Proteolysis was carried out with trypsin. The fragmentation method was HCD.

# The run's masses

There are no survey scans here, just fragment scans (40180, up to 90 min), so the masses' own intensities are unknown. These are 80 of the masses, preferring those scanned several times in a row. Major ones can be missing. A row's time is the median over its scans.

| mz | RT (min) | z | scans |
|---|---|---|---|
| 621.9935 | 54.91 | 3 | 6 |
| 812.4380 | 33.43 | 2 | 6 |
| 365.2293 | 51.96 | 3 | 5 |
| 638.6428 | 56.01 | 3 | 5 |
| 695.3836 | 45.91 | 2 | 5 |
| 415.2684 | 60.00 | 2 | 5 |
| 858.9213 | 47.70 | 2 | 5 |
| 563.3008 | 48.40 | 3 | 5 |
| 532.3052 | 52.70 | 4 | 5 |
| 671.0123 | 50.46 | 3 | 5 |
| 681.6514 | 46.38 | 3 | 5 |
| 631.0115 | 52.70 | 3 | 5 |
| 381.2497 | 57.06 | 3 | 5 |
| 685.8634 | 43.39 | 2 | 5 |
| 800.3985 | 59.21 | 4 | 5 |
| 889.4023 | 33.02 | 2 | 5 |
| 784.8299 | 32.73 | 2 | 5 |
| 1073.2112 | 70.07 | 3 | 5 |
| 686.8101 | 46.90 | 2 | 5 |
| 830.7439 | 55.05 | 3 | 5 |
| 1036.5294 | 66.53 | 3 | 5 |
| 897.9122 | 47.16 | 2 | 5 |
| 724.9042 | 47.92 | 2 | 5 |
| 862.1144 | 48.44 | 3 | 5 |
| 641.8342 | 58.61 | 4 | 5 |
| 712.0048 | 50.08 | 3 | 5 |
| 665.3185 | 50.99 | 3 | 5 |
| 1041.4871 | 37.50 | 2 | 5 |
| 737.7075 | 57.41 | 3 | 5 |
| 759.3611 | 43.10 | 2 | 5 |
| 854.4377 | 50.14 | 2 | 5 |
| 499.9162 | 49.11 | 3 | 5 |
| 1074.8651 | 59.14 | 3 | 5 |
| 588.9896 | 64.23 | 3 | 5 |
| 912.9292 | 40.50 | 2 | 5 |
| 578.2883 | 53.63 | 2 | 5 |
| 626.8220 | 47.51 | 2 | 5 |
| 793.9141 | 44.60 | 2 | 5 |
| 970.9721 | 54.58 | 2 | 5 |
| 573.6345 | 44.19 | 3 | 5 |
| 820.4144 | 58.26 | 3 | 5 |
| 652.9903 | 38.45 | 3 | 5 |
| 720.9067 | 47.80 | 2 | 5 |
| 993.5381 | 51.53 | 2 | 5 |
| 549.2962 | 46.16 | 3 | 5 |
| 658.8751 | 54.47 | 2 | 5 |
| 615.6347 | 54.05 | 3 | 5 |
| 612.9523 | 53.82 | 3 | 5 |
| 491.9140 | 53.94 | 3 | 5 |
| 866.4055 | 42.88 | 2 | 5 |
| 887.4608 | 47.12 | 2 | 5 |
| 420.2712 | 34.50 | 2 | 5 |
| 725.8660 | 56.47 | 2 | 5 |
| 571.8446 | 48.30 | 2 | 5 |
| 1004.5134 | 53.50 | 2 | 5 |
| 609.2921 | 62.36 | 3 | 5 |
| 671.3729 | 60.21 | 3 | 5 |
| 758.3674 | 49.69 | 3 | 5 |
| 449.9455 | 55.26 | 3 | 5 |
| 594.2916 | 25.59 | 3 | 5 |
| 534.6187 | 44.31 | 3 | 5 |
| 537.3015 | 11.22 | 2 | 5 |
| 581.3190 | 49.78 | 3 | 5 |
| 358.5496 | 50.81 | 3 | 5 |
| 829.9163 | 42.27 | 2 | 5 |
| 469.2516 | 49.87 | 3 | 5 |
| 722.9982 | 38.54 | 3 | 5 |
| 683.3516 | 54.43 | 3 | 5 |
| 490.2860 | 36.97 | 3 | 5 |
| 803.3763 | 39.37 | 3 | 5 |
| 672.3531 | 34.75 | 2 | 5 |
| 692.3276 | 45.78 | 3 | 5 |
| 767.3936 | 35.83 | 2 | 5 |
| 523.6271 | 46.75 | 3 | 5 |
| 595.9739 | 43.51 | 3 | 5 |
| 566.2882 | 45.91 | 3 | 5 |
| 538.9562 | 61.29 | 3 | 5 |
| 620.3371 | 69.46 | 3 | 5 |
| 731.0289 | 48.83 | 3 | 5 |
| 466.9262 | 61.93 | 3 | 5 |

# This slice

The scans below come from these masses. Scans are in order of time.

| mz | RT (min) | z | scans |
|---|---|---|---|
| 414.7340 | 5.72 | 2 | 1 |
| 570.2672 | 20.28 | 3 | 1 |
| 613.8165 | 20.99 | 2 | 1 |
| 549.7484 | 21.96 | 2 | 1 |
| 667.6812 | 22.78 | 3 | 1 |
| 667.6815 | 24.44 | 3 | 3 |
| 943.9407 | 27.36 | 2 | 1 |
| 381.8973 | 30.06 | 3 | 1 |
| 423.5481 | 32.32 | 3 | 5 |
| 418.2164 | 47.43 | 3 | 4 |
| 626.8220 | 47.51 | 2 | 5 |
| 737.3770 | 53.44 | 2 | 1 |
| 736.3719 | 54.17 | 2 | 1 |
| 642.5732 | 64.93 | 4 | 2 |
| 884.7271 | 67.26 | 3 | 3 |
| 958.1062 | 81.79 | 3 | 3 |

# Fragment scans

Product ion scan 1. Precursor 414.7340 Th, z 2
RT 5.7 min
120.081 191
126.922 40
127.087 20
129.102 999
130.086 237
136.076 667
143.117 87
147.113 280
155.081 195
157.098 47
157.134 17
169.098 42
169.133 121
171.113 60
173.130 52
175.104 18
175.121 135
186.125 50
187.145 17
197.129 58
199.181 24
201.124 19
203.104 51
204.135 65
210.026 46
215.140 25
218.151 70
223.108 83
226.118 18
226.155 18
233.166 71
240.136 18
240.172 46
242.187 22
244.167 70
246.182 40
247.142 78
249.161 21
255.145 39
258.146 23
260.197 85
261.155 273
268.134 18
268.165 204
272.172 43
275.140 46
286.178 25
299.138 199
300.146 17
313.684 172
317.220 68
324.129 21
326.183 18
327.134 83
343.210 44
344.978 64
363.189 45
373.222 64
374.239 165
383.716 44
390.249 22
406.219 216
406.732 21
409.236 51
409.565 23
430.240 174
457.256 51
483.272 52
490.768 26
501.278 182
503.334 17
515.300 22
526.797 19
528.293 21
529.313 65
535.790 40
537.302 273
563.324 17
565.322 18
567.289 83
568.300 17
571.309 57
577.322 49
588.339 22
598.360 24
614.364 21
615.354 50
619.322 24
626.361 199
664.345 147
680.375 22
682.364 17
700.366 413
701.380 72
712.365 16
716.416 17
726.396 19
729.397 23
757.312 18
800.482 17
Fragment annotation: y1 +K (147.113) | y2 +G (204.135) | y3 +G (261.155) | y4 +I (374.239) | y5 +Y (537.302) | y6 +Y (700.366) | y1-H2O (129.102) | y1-NH3 (130.086) | y2-H2O (186.125) | b2-NH3 (275.140) | b6-H2O (664.345) | prec-NH3++ (406.219) | Imm-Y (136.076)
Top candidate: KYYIGGK
Certainty: very high, 99%
Other candidates: -

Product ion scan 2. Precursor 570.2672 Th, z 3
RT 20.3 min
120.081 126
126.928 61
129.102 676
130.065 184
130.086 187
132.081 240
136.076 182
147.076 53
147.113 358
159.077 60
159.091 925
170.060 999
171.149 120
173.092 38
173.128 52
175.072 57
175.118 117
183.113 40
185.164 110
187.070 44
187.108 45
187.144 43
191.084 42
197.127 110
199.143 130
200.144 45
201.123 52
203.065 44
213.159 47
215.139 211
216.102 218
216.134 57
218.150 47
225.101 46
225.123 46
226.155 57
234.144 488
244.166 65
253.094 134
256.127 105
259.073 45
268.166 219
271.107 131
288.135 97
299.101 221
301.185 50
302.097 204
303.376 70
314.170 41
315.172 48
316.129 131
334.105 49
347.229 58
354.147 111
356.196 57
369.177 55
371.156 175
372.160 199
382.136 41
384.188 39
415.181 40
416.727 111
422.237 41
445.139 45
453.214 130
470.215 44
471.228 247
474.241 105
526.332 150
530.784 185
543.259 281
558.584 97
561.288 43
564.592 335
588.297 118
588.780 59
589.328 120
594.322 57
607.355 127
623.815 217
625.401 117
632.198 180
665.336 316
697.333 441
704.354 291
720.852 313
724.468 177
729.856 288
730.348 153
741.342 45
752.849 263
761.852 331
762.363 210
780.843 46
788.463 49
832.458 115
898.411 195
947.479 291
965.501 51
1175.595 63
Fragment annotation: y1 +K (147.113) | y2 +S (234.144) | y3 +I (347.229) | y5 +NQ (589.328) | y6 +D (704.354) | y7 +K (832.458) | y7++ (416.727) | y8 +D (947.479) | y8++ (474.241) | y9++ +I (530.784) | y10 +D (1175.595) | y10++ (588.297) | y11++ +A (623.815) | y12++ +M(+15.99) (697.333) | y13++ +E (761.852) | b2 +WE (316.129) | y1-H2O (129.102) | y1-NH3 (130.086) | y2-H2O (216.134) | y12-CH4SO++ (665.336) | y13-CH4SO++ (729.856) | y13-H2O++ (752.849) | a2 (288.135) | prec-NH3+++ (564.592) | int M(+15.99)AD (334.105) | int ADID (415.181) | Imm-W (159.091)
Top candidate: WEM(+15.99)ADIDKDNQISK
Certainty: very high, 99%
Other candidates: -

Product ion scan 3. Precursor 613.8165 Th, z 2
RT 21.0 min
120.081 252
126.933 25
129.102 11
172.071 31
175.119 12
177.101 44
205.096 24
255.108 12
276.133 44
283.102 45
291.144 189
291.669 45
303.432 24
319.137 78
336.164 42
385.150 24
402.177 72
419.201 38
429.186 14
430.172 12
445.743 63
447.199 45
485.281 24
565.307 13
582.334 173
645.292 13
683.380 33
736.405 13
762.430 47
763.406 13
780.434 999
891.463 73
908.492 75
Fragment annotation: y1 +R (175.119) | y5 (485.281) | y6 +P (582.334) | y6++ (291.669) | y7 +T (683.380) | y8 +P (780.434) | y9 +Q (908.492) | b3 +GGG (172.071) | b4 +F (319.137) | b5 +Q (447.199) | b7 +PT (645.292) | y6-NH3 (565.307) | y8-H2O (762.430) | y8-NH3 (763.406) | y9-NH3 (891.463) | y9-H2O++ (445.743) | b5-H2O (429.186) | b5-NH3 (430.172) | a4 (291.144) | a5 (419.201) | int GF-CO (177.101) | int GF (205.096) | int FQ (276.133) | Imm-F (120.081)
Top candidate: GGGFQPTPGGPVR
Certainty: very high, 99%
Other candidates: -

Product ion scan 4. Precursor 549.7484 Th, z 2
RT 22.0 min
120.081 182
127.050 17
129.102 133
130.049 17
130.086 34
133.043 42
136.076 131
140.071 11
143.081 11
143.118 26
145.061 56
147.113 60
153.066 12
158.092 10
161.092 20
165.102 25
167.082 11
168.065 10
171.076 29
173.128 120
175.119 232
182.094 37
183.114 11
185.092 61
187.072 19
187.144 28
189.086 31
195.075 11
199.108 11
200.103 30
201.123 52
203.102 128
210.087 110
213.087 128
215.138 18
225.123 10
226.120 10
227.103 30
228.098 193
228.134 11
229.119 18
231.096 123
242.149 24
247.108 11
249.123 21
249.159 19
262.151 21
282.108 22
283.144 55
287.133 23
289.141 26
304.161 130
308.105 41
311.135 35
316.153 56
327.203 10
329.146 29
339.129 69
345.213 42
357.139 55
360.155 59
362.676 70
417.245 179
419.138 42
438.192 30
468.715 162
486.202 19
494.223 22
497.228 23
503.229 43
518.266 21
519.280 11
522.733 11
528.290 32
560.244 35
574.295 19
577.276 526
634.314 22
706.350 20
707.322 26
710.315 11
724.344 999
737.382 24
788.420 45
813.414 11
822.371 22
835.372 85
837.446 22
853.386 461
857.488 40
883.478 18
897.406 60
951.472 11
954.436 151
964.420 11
Fragment annotation: y1 +R (175.119) | y2 +E (304.161) | y3 +I (417.245) | y4 +C(+57.02) (577.276) | y4++ (289.141) | y5 +F (724.344) | y5++ (362.676) | y6 +E (853.386) | y7 +T (954.436) | b2 +GS (145.061) | y1-NH3 (158.092) | y2-NH3 (287.133) | y4-NH3 (560.244) | y5-NH3 (707.322) | y6-H2O (835.372) | y7-H2O++ (468.715) | b2-H2O (127.050) | b3-H2O (228.098) | b4-H2O (357.139) | int ST-CO (161.092) | int ST-H2O (171.076) | int ST (189.086) | int TE-CO (203.102) | int TE-H2O (213.087) | int TE (231.096) | int FC(+57.02) (308.105) | Imm-F (120.081) | Imm-C(cam) (133.043)
Top candidate: GSTEFC(+57.02)IER
Certainty: very high, 99%
Other candidates: -

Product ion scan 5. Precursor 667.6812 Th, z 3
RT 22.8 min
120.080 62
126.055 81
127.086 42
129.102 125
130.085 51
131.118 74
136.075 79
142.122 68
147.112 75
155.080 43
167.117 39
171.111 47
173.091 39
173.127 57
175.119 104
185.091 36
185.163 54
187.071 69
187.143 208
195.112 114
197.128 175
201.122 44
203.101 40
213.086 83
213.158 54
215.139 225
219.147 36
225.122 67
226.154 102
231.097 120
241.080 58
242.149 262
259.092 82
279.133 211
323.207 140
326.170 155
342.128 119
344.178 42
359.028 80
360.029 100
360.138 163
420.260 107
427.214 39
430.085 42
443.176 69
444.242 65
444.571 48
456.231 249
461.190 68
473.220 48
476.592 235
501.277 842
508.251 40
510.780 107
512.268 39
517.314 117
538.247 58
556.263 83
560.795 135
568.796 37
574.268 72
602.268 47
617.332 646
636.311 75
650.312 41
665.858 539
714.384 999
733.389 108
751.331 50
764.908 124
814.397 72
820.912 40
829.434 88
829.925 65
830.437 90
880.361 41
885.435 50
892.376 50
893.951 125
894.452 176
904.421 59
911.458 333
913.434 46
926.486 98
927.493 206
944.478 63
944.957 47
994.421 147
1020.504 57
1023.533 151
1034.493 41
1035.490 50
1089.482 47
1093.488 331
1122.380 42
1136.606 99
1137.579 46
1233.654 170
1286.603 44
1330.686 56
Fragment annotation: y1 +R (175.119) | y4 +PTQ (501.277) | y7 +PTD (814.397) | y8 +P (911.458) | y8++ (456.231) | y10 +PK (1136.606) | y10++ (568.796) | y11 +P (1233.654) | y11++ (617.332) | y12++ +P (665.858) | y13++ +P (714.384) | y14++ +T (764.908) | y15++ +E (829.434) | y16++ +E (893.951) | y17++ +T (944.478) | b2 +LT (215.139) | b3 +E (344.178) | b4 +E (473.220) | b5 +T (574.268) | y15-NH3++ (820.912) | y16-NH3++ (885.435) | b2-H2O (197.128) | b3-H2O (326.170) | b5-H2O (556.263) | a2 (187.143) | int PP-CO (167.117) | int DP-CO (185.091) | int PP (195.112) | int TE-CO (203.101) | int DP (213.086) | int PK (226.154) | int TE (231.097) | int EE-H2O (241.080) | int EE (259.092) | int PPK (323.207) | int TEE-H2O (342.128) | int TEE (360.138) | int PPPK (420.260) | int TEET (461.190) | int PPPPK (517.314) | y16++ isotope (894.452)
Top candidate: LTEETPPPPKPPTDPTQR
Certainty: very high, 99%
Other candidates: -

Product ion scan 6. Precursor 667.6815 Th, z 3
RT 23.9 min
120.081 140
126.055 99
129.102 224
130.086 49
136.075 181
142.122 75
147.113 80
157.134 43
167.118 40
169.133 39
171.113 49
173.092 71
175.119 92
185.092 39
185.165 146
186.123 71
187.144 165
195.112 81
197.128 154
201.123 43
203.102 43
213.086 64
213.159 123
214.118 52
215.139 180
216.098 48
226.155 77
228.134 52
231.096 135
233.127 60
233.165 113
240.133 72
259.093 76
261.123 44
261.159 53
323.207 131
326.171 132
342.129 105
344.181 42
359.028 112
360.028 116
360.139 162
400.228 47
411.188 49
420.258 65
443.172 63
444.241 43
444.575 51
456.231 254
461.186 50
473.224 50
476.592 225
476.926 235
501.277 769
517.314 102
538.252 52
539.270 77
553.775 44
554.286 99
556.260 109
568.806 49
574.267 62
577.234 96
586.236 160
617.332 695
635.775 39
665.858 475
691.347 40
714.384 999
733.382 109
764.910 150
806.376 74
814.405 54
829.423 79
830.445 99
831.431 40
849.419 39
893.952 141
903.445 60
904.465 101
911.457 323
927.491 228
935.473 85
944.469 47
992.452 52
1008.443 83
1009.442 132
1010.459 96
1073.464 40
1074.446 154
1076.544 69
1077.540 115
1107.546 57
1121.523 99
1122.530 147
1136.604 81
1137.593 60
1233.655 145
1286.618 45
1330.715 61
The same precursor as scan 5. Shared peaks include scan 5's y11, y11++, y12++, y13++, y14++, y15++, y16++ and y17++.
Fragment annotation: y1 +R (175.119) | y4 +PTQ (501.277) | y7 +PTD (814.405) | y8 +P (911.457) | y8++ (456.231) | y10 +PK (1136.604) | y10++ (568.806) | y11 +P (1233.655) | y11++ (617.332) | y12 +P (1330.715) | y12++ (665.858) | y13++ +P (714.384) | y14++ +T (764.910) | y15++ +E (829.423) | y16++ +E (893.952) | y17++ +T (944.469) | b2 +LT (215.139) | b3 +E (344.181) | b4 +E (473.224) | b5 +T (574.267) | y17-H2O++ (935.473) | b2-H2O (197.128) | b3-H2O (326.171) | b5-H2O (556.260) | a2 (187.144) | int PP-CO (167.118) | int DP-CO (185.092) | int PP (195.112) | int TE-CO (203.102) | int DP (213.086) | int PK (226.155) | int TE (231.096) | int EE (259.093) | int PPK (323.207) | int TEE-H2O (342.129) | int TEE (360.139) | int PPTD (411.188) | int PPPK (420.258) | int TEET (461.186) | int PPPPK (517.314)
Top candidate: LTEETPPPPKPPTDPTQR
Certainty: very high, 99%
Other candidates: -

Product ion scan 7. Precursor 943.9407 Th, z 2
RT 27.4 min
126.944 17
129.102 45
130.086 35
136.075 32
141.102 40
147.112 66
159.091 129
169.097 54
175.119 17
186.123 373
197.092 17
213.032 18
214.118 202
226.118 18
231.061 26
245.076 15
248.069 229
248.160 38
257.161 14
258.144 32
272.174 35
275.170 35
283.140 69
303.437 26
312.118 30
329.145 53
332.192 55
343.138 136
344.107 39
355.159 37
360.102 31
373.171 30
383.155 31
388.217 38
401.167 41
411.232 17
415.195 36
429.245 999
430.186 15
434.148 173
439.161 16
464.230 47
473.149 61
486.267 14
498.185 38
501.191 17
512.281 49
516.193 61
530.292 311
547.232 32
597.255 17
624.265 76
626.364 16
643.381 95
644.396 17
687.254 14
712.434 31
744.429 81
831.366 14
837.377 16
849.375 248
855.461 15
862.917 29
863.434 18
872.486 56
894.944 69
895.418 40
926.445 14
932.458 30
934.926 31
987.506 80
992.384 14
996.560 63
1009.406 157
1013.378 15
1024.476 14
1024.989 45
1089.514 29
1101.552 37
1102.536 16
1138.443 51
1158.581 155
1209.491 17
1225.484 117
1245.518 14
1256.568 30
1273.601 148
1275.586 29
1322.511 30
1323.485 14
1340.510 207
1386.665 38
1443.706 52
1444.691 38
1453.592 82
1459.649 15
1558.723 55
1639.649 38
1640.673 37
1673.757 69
Fragment annotation: y1 +K (147.112) | y2 +Q (275.170) | y3 +G (332.192) | y4 +P (429.245) | y5 +T (530.292) | y6 +L (643.381) | y7 +T (744.429) | y8 +Q (872.486) | y9 +D (987.506) | y10 +N (1101.552) | y11 +G (1158.581) | y12 +D (1273.601) | y14 +GL (1443.706) | y15 +N(+0.98) (1558.723) | y16 +D (1673.757) | y16++ (837.377) | b2 +NV (214.118) | b3 +D (329.145) | b5 +N(+0.98)G (501.191) | y1-H2O (129.102) | y1-NH3 (130.086) | y2-H2O (257.161) | y2-NH3 (258.144) | y4-H2O (411.232) | y5-H2O (512.281) | y8-NH3 (855.461) | y12-NH3 (1256.568) | b2-NH3 (197.092) | b3-NH3 (312.118) | b6-NH3 (597.255) | a2 (186.123) | prec-H2O++ (934.926) | int DN(+0.98) (231.061) | int PGQ (283.140) | int DN(+0.98)GL (401.167)
Top candidate: NVDN(+0.98)GLDGNDQTLTPGQK
Certainty: very high, 98%
Other candidates: -

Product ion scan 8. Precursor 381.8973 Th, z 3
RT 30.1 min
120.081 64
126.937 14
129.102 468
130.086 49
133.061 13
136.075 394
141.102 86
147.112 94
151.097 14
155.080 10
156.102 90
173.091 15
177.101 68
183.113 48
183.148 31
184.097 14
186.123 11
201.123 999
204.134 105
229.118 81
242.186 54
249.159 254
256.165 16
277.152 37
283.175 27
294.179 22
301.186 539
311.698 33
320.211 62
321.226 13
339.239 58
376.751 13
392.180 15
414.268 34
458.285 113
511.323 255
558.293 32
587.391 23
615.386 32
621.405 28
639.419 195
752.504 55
Fragment annotation: y1 +K (147.112) | y2 +G (204.134) | y3 +P (301.186) | y3++ (151.097) | y4 +L (414.268) | y5 +P (511.323) | y5++ (256.165) | y6 +K (639.419) | y6++ (320.211) | y7 +L (752.504) | y7++ (376.751) | y8++ +Y (458.285) | b2 +DI (229.118) | b3 +Y (392.180) | y1-H2O (129.102) | y1-NH3 (130.086) | y2-H2O (186.123) | y3-H2O (283.175) | y6-NH3++ (311.698) | a2 (201.123) | int PG (155.080) | int LK (242.186) | int IY-CO (249.159) | int IY (277.152) | int LKP (339.239) | Imm-Y (136.075)
Top candidate: DIYLKPLPGK
Certainty: very high, 99%
Other candidates: -

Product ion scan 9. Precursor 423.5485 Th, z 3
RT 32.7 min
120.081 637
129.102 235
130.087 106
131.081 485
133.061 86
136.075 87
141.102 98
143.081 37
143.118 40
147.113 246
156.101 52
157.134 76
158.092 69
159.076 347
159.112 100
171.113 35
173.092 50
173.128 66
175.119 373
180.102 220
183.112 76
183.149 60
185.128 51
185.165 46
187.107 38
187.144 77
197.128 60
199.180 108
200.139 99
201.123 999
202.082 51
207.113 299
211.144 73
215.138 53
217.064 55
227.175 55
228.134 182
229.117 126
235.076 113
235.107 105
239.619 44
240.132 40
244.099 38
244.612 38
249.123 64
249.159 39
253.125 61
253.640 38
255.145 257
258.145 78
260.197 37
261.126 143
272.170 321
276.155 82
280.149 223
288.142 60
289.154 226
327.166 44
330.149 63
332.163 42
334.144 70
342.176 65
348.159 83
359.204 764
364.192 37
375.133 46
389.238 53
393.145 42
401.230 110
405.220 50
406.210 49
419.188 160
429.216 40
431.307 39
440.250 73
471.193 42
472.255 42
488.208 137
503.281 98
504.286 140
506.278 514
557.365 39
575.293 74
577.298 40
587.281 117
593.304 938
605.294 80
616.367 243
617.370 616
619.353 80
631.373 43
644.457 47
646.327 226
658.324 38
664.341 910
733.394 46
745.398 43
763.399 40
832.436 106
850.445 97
Fragment annotation: y1 +R (175.119) | y2 +P (272.170) | y3 +S (359.204) | y4 +F (506.278) | y4++ (253.640) | y5 +S (593.304) | y6 +A (664.341) | y7 +V (763.399) | y8 +S (850.445) | b2 +SA (159.076) | b6 (605.294) | y1-NH3 (158.092) | y2-NH3 (255.145) | y3-NH3 (342.176) | y5-H2O (575.293) | y6-H2O (646.327) | y7-H2O (745.398) | y8-H2O (832.436) | b6-H2O (587.281) | b7-H2O (658.324) | a2 (131.081) | a6 (577.298) | int VA-CO (143.118) | int AI-CO (157.134) | int SV-CO (159.112) | int VA (171.113) | int AI (185.128) | int SV (187.107) | int SF-CO (207.113) | int M(+15.99)S-H2O (217.064) | int M(+15.99)S (235.076) | int SF (235.107) | int SVA-H2O (240.132) | int SVA (258.145) | int IM(+15.99) (261.126) | int IM(+15.99)S-H2O (330.149) | int AIM(+15.99) (332.163) | int M(+15.99)SV (334.144) | int IM(+15.99)S (348.159) | Imm-F (120.081)
Top candidate: SAIM(+15.99)SVASFSPR
Certainty: moderate, 70%
Other candidates: SALM(+15.99)SVASFSPR [very low, 30%]

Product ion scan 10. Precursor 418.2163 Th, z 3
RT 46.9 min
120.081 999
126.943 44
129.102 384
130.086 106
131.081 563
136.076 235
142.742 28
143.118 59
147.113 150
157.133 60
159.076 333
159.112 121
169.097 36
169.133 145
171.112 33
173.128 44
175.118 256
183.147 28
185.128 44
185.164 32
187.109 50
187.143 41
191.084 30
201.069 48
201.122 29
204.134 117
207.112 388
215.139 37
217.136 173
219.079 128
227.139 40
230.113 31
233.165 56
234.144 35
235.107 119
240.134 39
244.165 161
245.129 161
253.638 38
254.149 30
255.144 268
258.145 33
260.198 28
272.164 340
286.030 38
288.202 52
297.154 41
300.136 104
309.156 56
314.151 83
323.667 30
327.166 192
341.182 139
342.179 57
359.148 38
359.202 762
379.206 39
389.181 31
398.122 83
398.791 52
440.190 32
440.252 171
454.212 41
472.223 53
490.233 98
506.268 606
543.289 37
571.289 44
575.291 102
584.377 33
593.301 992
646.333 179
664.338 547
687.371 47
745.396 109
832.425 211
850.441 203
Fragment annotation: y1 +R (175.118) | y3 +SP (359.202) | y4 +F (506.268) | y4++ (253.638) | y5 +S (593.301) | y5++ (297.154) | y6 +A (664.338) | y8 +SV (850.441) | b2 +SA (159.076) | b3 +I (272.164) | b5 +MS (490.233) | y2-NH3 (255.144) | y3-NH3 (342.179) | y4-NH3++ (245.129) | y5-H2O (575.291) | y6-H2O (646.333) | y6-H2O++ (323.667) | y7-H2O (745.396) | y8-H2O (832.425) | b3-H2O (254.149) | b5-H2O (472.223) | b6-H2O (571.289) | a2 (131.081) | a3 (244.165) | int VA-CO (143.118) | int AI-CO (157.133) | int SV-CO (159.112) | int SV-H2O (169.097) | int VA (171.112) | int AI (185.128) | int SV (187.109) | int MS-CO (191.084) | int MS-H2O (201.069) | int SF-CO (207.112) | int MS (219.079) | int SF (235.107) | int SVA-H2O (240.134) | int SVA (258.145) | int MSVA (389.181) | Imm-F (120.081)
Top candidate: SAIMSVASFSPR
Certainty: moderate, 70%
Other candidates: SALMSVASFSPR [very low, 30%]

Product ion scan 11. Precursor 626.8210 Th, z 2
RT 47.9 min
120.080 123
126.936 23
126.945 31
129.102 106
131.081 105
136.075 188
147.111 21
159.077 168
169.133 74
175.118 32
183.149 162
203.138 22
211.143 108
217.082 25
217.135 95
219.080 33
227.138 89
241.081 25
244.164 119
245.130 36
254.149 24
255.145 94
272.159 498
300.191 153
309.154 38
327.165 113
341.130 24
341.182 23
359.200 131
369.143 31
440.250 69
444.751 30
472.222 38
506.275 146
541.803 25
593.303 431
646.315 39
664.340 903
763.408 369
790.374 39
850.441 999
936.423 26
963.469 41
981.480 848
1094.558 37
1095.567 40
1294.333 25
Fragment annotation: y1 +R (175.118) | y3 +SP (359.200) | y4 +F (506.275) | y5 +S (593.303) | y6 +A (664.340) | y7 +V (763.408) | y8 +S (850.441) | y10 +IM (1094.558) | b2 +SA (159.077) | b3 +I (272.159) | b10 (981.480) | y2-NH3 (255.145) | b3-H2O (254.149) | b5-H2O (472.222) | b10-H2O (963.469) | a2 (131.081) | a3 (244.164) | int IM-CO (217.135) | int MS (219.080) | int IM (245.130) | Imm-F (120.080) | y10 isotope (1095.567)
Top candidate: SAIMSVASFSPR
Certainty: moderate, 70%
Other candidates: SALMSVASFSPR [very low, 30%]

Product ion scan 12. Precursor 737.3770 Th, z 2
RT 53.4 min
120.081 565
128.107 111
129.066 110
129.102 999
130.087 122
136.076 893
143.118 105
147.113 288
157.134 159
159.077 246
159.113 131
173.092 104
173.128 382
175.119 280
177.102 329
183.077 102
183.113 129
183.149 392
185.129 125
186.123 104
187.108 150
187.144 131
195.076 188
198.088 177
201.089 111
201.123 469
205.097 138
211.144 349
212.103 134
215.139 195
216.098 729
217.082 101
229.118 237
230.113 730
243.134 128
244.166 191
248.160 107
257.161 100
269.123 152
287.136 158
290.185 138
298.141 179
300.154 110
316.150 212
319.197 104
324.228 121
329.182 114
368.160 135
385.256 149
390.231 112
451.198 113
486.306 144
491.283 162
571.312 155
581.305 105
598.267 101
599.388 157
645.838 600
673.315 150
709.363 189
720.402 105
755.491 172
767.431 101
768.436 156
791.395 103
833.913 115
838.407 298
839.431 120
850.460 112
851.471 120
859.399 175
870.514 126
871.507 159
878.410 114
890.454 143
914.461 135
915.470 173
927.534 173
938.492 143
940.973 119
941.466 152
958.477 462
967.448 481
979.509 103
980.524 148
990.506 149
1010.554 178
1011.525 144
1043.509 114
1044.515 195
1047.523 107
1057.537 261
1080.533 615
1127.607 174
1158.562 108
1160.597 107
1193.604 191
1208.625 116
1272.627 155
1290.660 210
Fragment annotation: y1 +K (147.113) | y2 +T (248.160) | y3 +A (319.197) | y4 +A (390.231) | y5 +T (491.283) | y7 +YL (767.431) | y8 +M(+15.99) (914.461) | y9 +E (1043.509) | b2 +VT (201.123) | b3 +D (316.150) | y1-H2O (129.102) | y1-NH3 (130.087) | y9-CH4SO (979.509) | b2-H2O (183.113) | b3-H2O (298.141) | a2 (173.128) | Imm-Y (136.076) | y7 isotope (768.436) | y8 isotope (915.470) | y9 isotope (1044.515)
Top candidate: VTDLEM(+15.99)YLTAATK at M+2
Certainty: very high, 99%
Other candidates: -

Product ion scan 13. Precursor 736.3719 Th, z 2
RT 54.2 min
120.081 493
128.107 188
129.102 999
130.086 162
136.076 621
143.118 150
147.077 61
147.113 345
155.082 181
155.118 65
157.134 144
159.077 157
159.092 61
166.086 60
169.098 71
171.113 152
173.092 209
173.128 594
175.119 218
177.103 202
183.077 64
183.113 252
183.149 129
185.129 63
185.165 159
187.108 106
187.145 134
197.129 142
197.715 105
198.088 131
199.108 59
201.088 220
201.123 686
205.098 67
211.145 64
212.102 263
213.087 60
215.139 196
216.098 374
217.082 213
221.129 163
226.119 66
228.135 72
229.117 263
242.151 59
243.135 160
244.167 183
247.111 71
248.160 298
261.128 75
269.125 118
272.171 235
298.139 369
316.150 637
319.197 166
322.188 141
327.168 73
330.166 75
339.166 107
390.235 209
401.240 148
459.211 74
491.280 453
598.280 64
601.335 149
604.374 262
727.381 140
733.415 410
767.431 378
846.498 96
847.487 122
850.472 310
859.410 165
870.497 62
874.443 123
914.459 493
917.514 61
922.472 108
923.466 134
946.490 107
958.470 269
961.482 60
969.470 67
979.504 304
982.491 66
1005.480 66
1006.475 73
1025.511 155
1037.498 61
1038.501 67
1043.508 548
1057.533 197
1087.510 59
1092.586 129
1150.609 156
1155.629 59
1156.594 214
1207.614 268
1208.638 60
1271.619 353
Fragment annotation: y1 +K (147.113) | y2 +T (248.160) | y3 +A (319.197) | y4 +A (390.235) | y5 +T (491.280) | y7 +YL (767.431) | y8 +M(+15.99) (914.459) | y9 +E (1043.508) | y10 +L (1156.594) | y11 +D (1271.619) | b2 +VT (201.123) | b3 +D (316.150) | y1-H2O (129.102) | y1-NH3 (130.086) | y8-CH4SO (850.472) | y9-CH4SO (979.504) | y10-CH4SO (1092.586) | y11-CH4SO (1207.614) | b2-H2O (183.113) | b3-H2O (298.139) | a2 (173.128) | int TDL (330.166) | int TDLE (459.211) | Imm-Y (136.076)
Top candidate: VTDLEM(+15.99)YLTAATK
Certainty: very high, 99%
Other candidates: -

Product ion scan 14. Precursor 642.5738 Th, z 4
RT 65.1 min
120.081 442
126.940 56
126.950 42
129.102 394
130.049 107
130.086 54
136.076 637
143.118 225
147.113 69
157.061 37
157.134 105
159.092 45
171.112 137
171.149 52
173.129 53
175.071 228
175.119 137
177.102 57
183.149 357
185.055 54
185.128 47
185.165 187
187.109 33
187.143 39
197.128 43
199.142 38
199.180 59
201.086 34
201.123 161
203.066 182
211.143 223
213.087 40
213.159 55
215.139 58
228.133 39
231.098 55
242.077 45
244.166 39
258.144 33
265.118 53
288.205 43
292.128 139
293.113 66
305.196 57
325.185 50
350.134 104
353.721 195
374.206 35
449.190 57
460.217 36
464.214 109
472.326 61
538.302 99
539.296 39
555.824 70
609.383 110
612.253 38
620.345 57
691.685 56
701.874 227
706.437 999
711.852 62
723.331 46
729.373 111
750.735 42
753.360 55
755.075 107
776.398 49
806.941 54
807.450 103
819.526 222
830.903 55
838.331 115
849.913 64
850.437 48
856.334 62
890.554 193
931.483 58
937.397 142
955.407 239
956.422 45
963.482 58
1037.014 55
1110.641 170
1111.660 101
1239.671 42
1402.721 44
Fragment annotation: y1 +R (175.119) | y2 +L (288.205) | y4 +AI (472.326) | y5 +H (609.383) | y5++ (305.196) | y6 +P (706.437) | y6++ (353.721) | y7 +L (819.526) | y8 +A (890.554) | y10 +GY (1110.641) | y10++ (555.824) | y11 +E (1239.671) | y11++ (620.345) | y12 +Y (1402.721) | y12++ (701.874) | y14++ +PI (806.941) | y14+++ (538.302) | b2 +DS (203.066) | b9 (856.334) | b10 +V (955.407) | b2-H2O (185.055) | b3-H2O (242.077) | b9-H2O (838.331) | b10-H2O (937.397) | a2 (175.071) | int AL-CO (157.134) | int TV-CO (173.129) | int PI-CO (183.149) | int AL (185.128) | int VS (187.109) | int VP (197.128) | int TV (201.123) | int PI (211.143) | int YE-CO (265.118) | int GYA (292.128) | int YE (293.113) | int YEG (350.134) | int PIY (374.206) | int PIYEGY (723.331) | Imm-Y (136.076) | y14++ isotope (807.450)
Top candidate: DSGDGVSHTVPIYEGYALPHAILR
Certainty: low, 45%
Other candidates: DSGDGVSHTVPIYEGYALPHAIIR [low, 45%]

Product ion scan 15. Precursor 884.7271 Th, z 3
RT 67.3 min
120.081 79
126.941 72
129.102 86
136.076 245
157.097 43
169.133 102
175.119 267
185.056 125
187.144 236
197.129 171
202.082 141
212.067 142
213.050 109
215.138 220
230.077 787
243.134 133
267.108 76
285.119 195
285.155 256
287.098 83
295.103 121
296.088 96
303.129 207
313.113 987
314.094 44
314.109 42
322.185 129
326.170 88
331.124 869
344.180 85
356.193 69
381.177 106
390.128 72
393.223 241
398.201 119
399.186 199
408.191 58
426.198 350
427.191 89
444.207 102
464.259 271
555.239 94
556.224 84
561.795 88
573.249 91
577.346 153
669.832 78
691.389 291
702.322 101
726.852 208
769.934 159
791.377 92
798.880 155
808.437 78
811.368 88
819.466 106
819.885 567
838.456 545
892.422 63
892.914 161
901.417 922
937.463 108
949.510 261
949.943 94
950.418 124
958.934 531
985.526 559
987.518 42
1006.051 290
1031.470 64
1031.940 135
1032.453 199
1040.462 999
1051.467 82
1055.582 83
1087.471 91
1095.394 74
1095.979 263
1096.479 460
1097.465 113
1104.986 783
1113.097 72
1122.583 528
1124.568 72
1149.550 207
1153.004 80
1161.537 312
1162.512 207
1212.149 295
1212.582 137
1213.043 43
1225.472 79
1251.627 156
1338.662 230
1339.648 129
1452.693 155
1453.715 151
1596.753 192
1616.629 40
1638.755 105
Fragment annotation: y1 +R (175.119) | y2 +F (322.185) | y3 +A (393.223) | y4 +A (464.259) | y5 +L (577.346) | y6 +N (691.389) | y7 +F (838.456) | y8 +F (985.526) | y9 +H (1122.583) | y9++ (561.795) | y10 +E (1251.627) | y11 +S (1338.662) | y11++ (669.832) | y12 +N (1452.693) | y12++ (726.852) | y13++ +E (791.377) | y14 +G (1638.755) | y14++ (819.885) | y15++ +Y (901.417) | y16++ +D (958.934) | y17++ +Y (1040.462) | y18++ +E (1104.986) | y19++ +L (1161.537) | b2 +DN (230.077) | b3 +T (331.124) | b4 +L (444.207) | b5 +E (573.249) | y14-NH3++ (811.368) | y15-H2O++ (892.422) | y15-NH3++ (892.914) | y16-NH3++ (950.418) | y17-H2O++ (1031.470) | y17-NH3++ (1031.940) | y18-H2O++ (1095.979) | y18-NH3++ (1096.479) | y19-NH3++ (1153.004) | b2-H2O (212.067) | b2-NH3 (213.050) | b3-H2O (313.113) | b3-NH3 (314.094) | b4-H2O (426.198) | b5-H2O (555.239) | b5-NH3 (556.224) | a2 (202.082) | a3 (303.129) | int TL-CO (187.144) | int TL-H2O (197.129) | int TL (215.138) | int LE (243.134) | int EH (267.108) | int TLE-H2O (326.170) | int TLE (344.180) | Imm-F (120.081) | Imm-Y (136.076)
Top candidate: DNTLEYDYGENSEHFFNLAAFR
Certainty: very high, 99%
Other candidates: -

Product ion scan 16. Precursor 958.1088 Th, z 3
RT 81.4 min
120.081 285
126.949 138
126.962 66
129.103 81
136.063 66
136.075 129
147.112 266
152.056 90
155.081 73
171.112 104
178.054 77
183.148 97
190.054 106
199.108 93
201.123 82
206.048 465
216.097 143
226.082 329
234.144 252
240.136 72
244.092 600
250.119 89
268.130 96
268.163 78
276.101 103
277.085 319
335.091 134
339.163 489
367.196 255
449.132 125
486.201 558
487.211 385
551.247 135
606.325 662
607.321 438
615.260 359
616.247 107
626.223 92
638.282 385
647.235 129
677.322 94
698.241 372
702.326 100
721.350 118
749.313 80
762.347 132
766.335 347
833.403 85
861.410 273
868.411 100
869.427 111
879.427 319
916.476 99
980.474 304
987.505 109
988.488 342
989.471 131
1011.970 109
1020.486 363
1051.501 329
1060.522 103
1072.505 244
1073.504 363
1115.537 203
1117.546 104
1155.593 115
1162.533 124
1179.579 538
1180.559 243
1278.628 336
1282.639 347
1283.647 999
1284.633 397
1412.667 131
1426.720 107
Fragment annotation: y1 +K (147.112) | y2 +S (234.144) | y6 (606.325) | y7 +D (721.350) | y8 +F (868.411) | y10 +GF (1072.505) | y12 +PL (1282.639) | y20++ (1051.501) | b2 +GP (155.081) | b4 +SP (339.163) | y1-H2O (129.103) | b12-H2O (1180.559) | int PLG (268.163) | int GAM(+15.99) (276.101) | int PLGFFD (677.322) | Imm-F (120.081) | y10 isotope (1073.504) | y12 isotope (1283.647)
Top candidate: GPSPAFDPSTQIGAM(+15.99)DPLGFFDPAGFSK at M+2
Certainty: low, 60%
Other candidates: GPSPAFDPSTQ(+0.98)IGAM(+15.99)DPLGFFDPAGFSK at M+1 [very low, 25%]; anything else [very low, 15%]

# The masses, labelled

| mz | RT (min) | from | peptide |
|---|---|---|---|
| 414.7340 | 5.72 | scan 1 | KYYIGGK |
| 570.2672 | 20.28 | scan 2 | WEM(+15.99)ADIDKDNQISK |
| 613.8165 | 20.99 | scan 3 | GGGFQPTPGGPVR |
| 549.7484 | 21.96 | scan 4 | GSTEFC(+57.02)IER |
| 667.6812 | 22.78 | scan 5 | LTEETPPPPKPPTDPTQR |
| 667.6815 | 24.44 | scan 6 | LTEETPPPPKPPTDPTQR |
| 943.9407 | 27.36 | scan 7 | NVDN(+0.98)GLDGNDQTLTPGQK |
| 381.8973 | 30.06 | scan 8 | DIYLKPLPGK |
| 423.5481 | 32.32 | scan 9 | SAIM(+15.99)SVASFSPR (I or L uncertain) |
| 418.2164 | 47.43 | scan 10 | SAIMSVASFSPR (I or L uncertain) |
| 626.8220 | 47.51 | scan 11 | SAIMSVASFSPR (I or L uncertain) |
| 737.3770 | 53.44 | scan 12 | VTDLEM(+15.99)YLTAATK at M+2 |
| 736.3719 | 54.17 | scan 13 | VTDLEM(+15.99)YLTAATK |
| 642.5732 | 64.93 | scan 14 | DSGDGVSHTVPIYEGYALPHAILR (I or L uncertain) |
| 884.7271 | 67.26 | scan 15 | DNTLEYDYGENSEHFFNLAAFR |
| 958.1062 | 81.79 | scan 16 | GPSPAFDPSTQIGAM(+15.99)DPLGFFDPAGFSK at M+2 (uncertain) |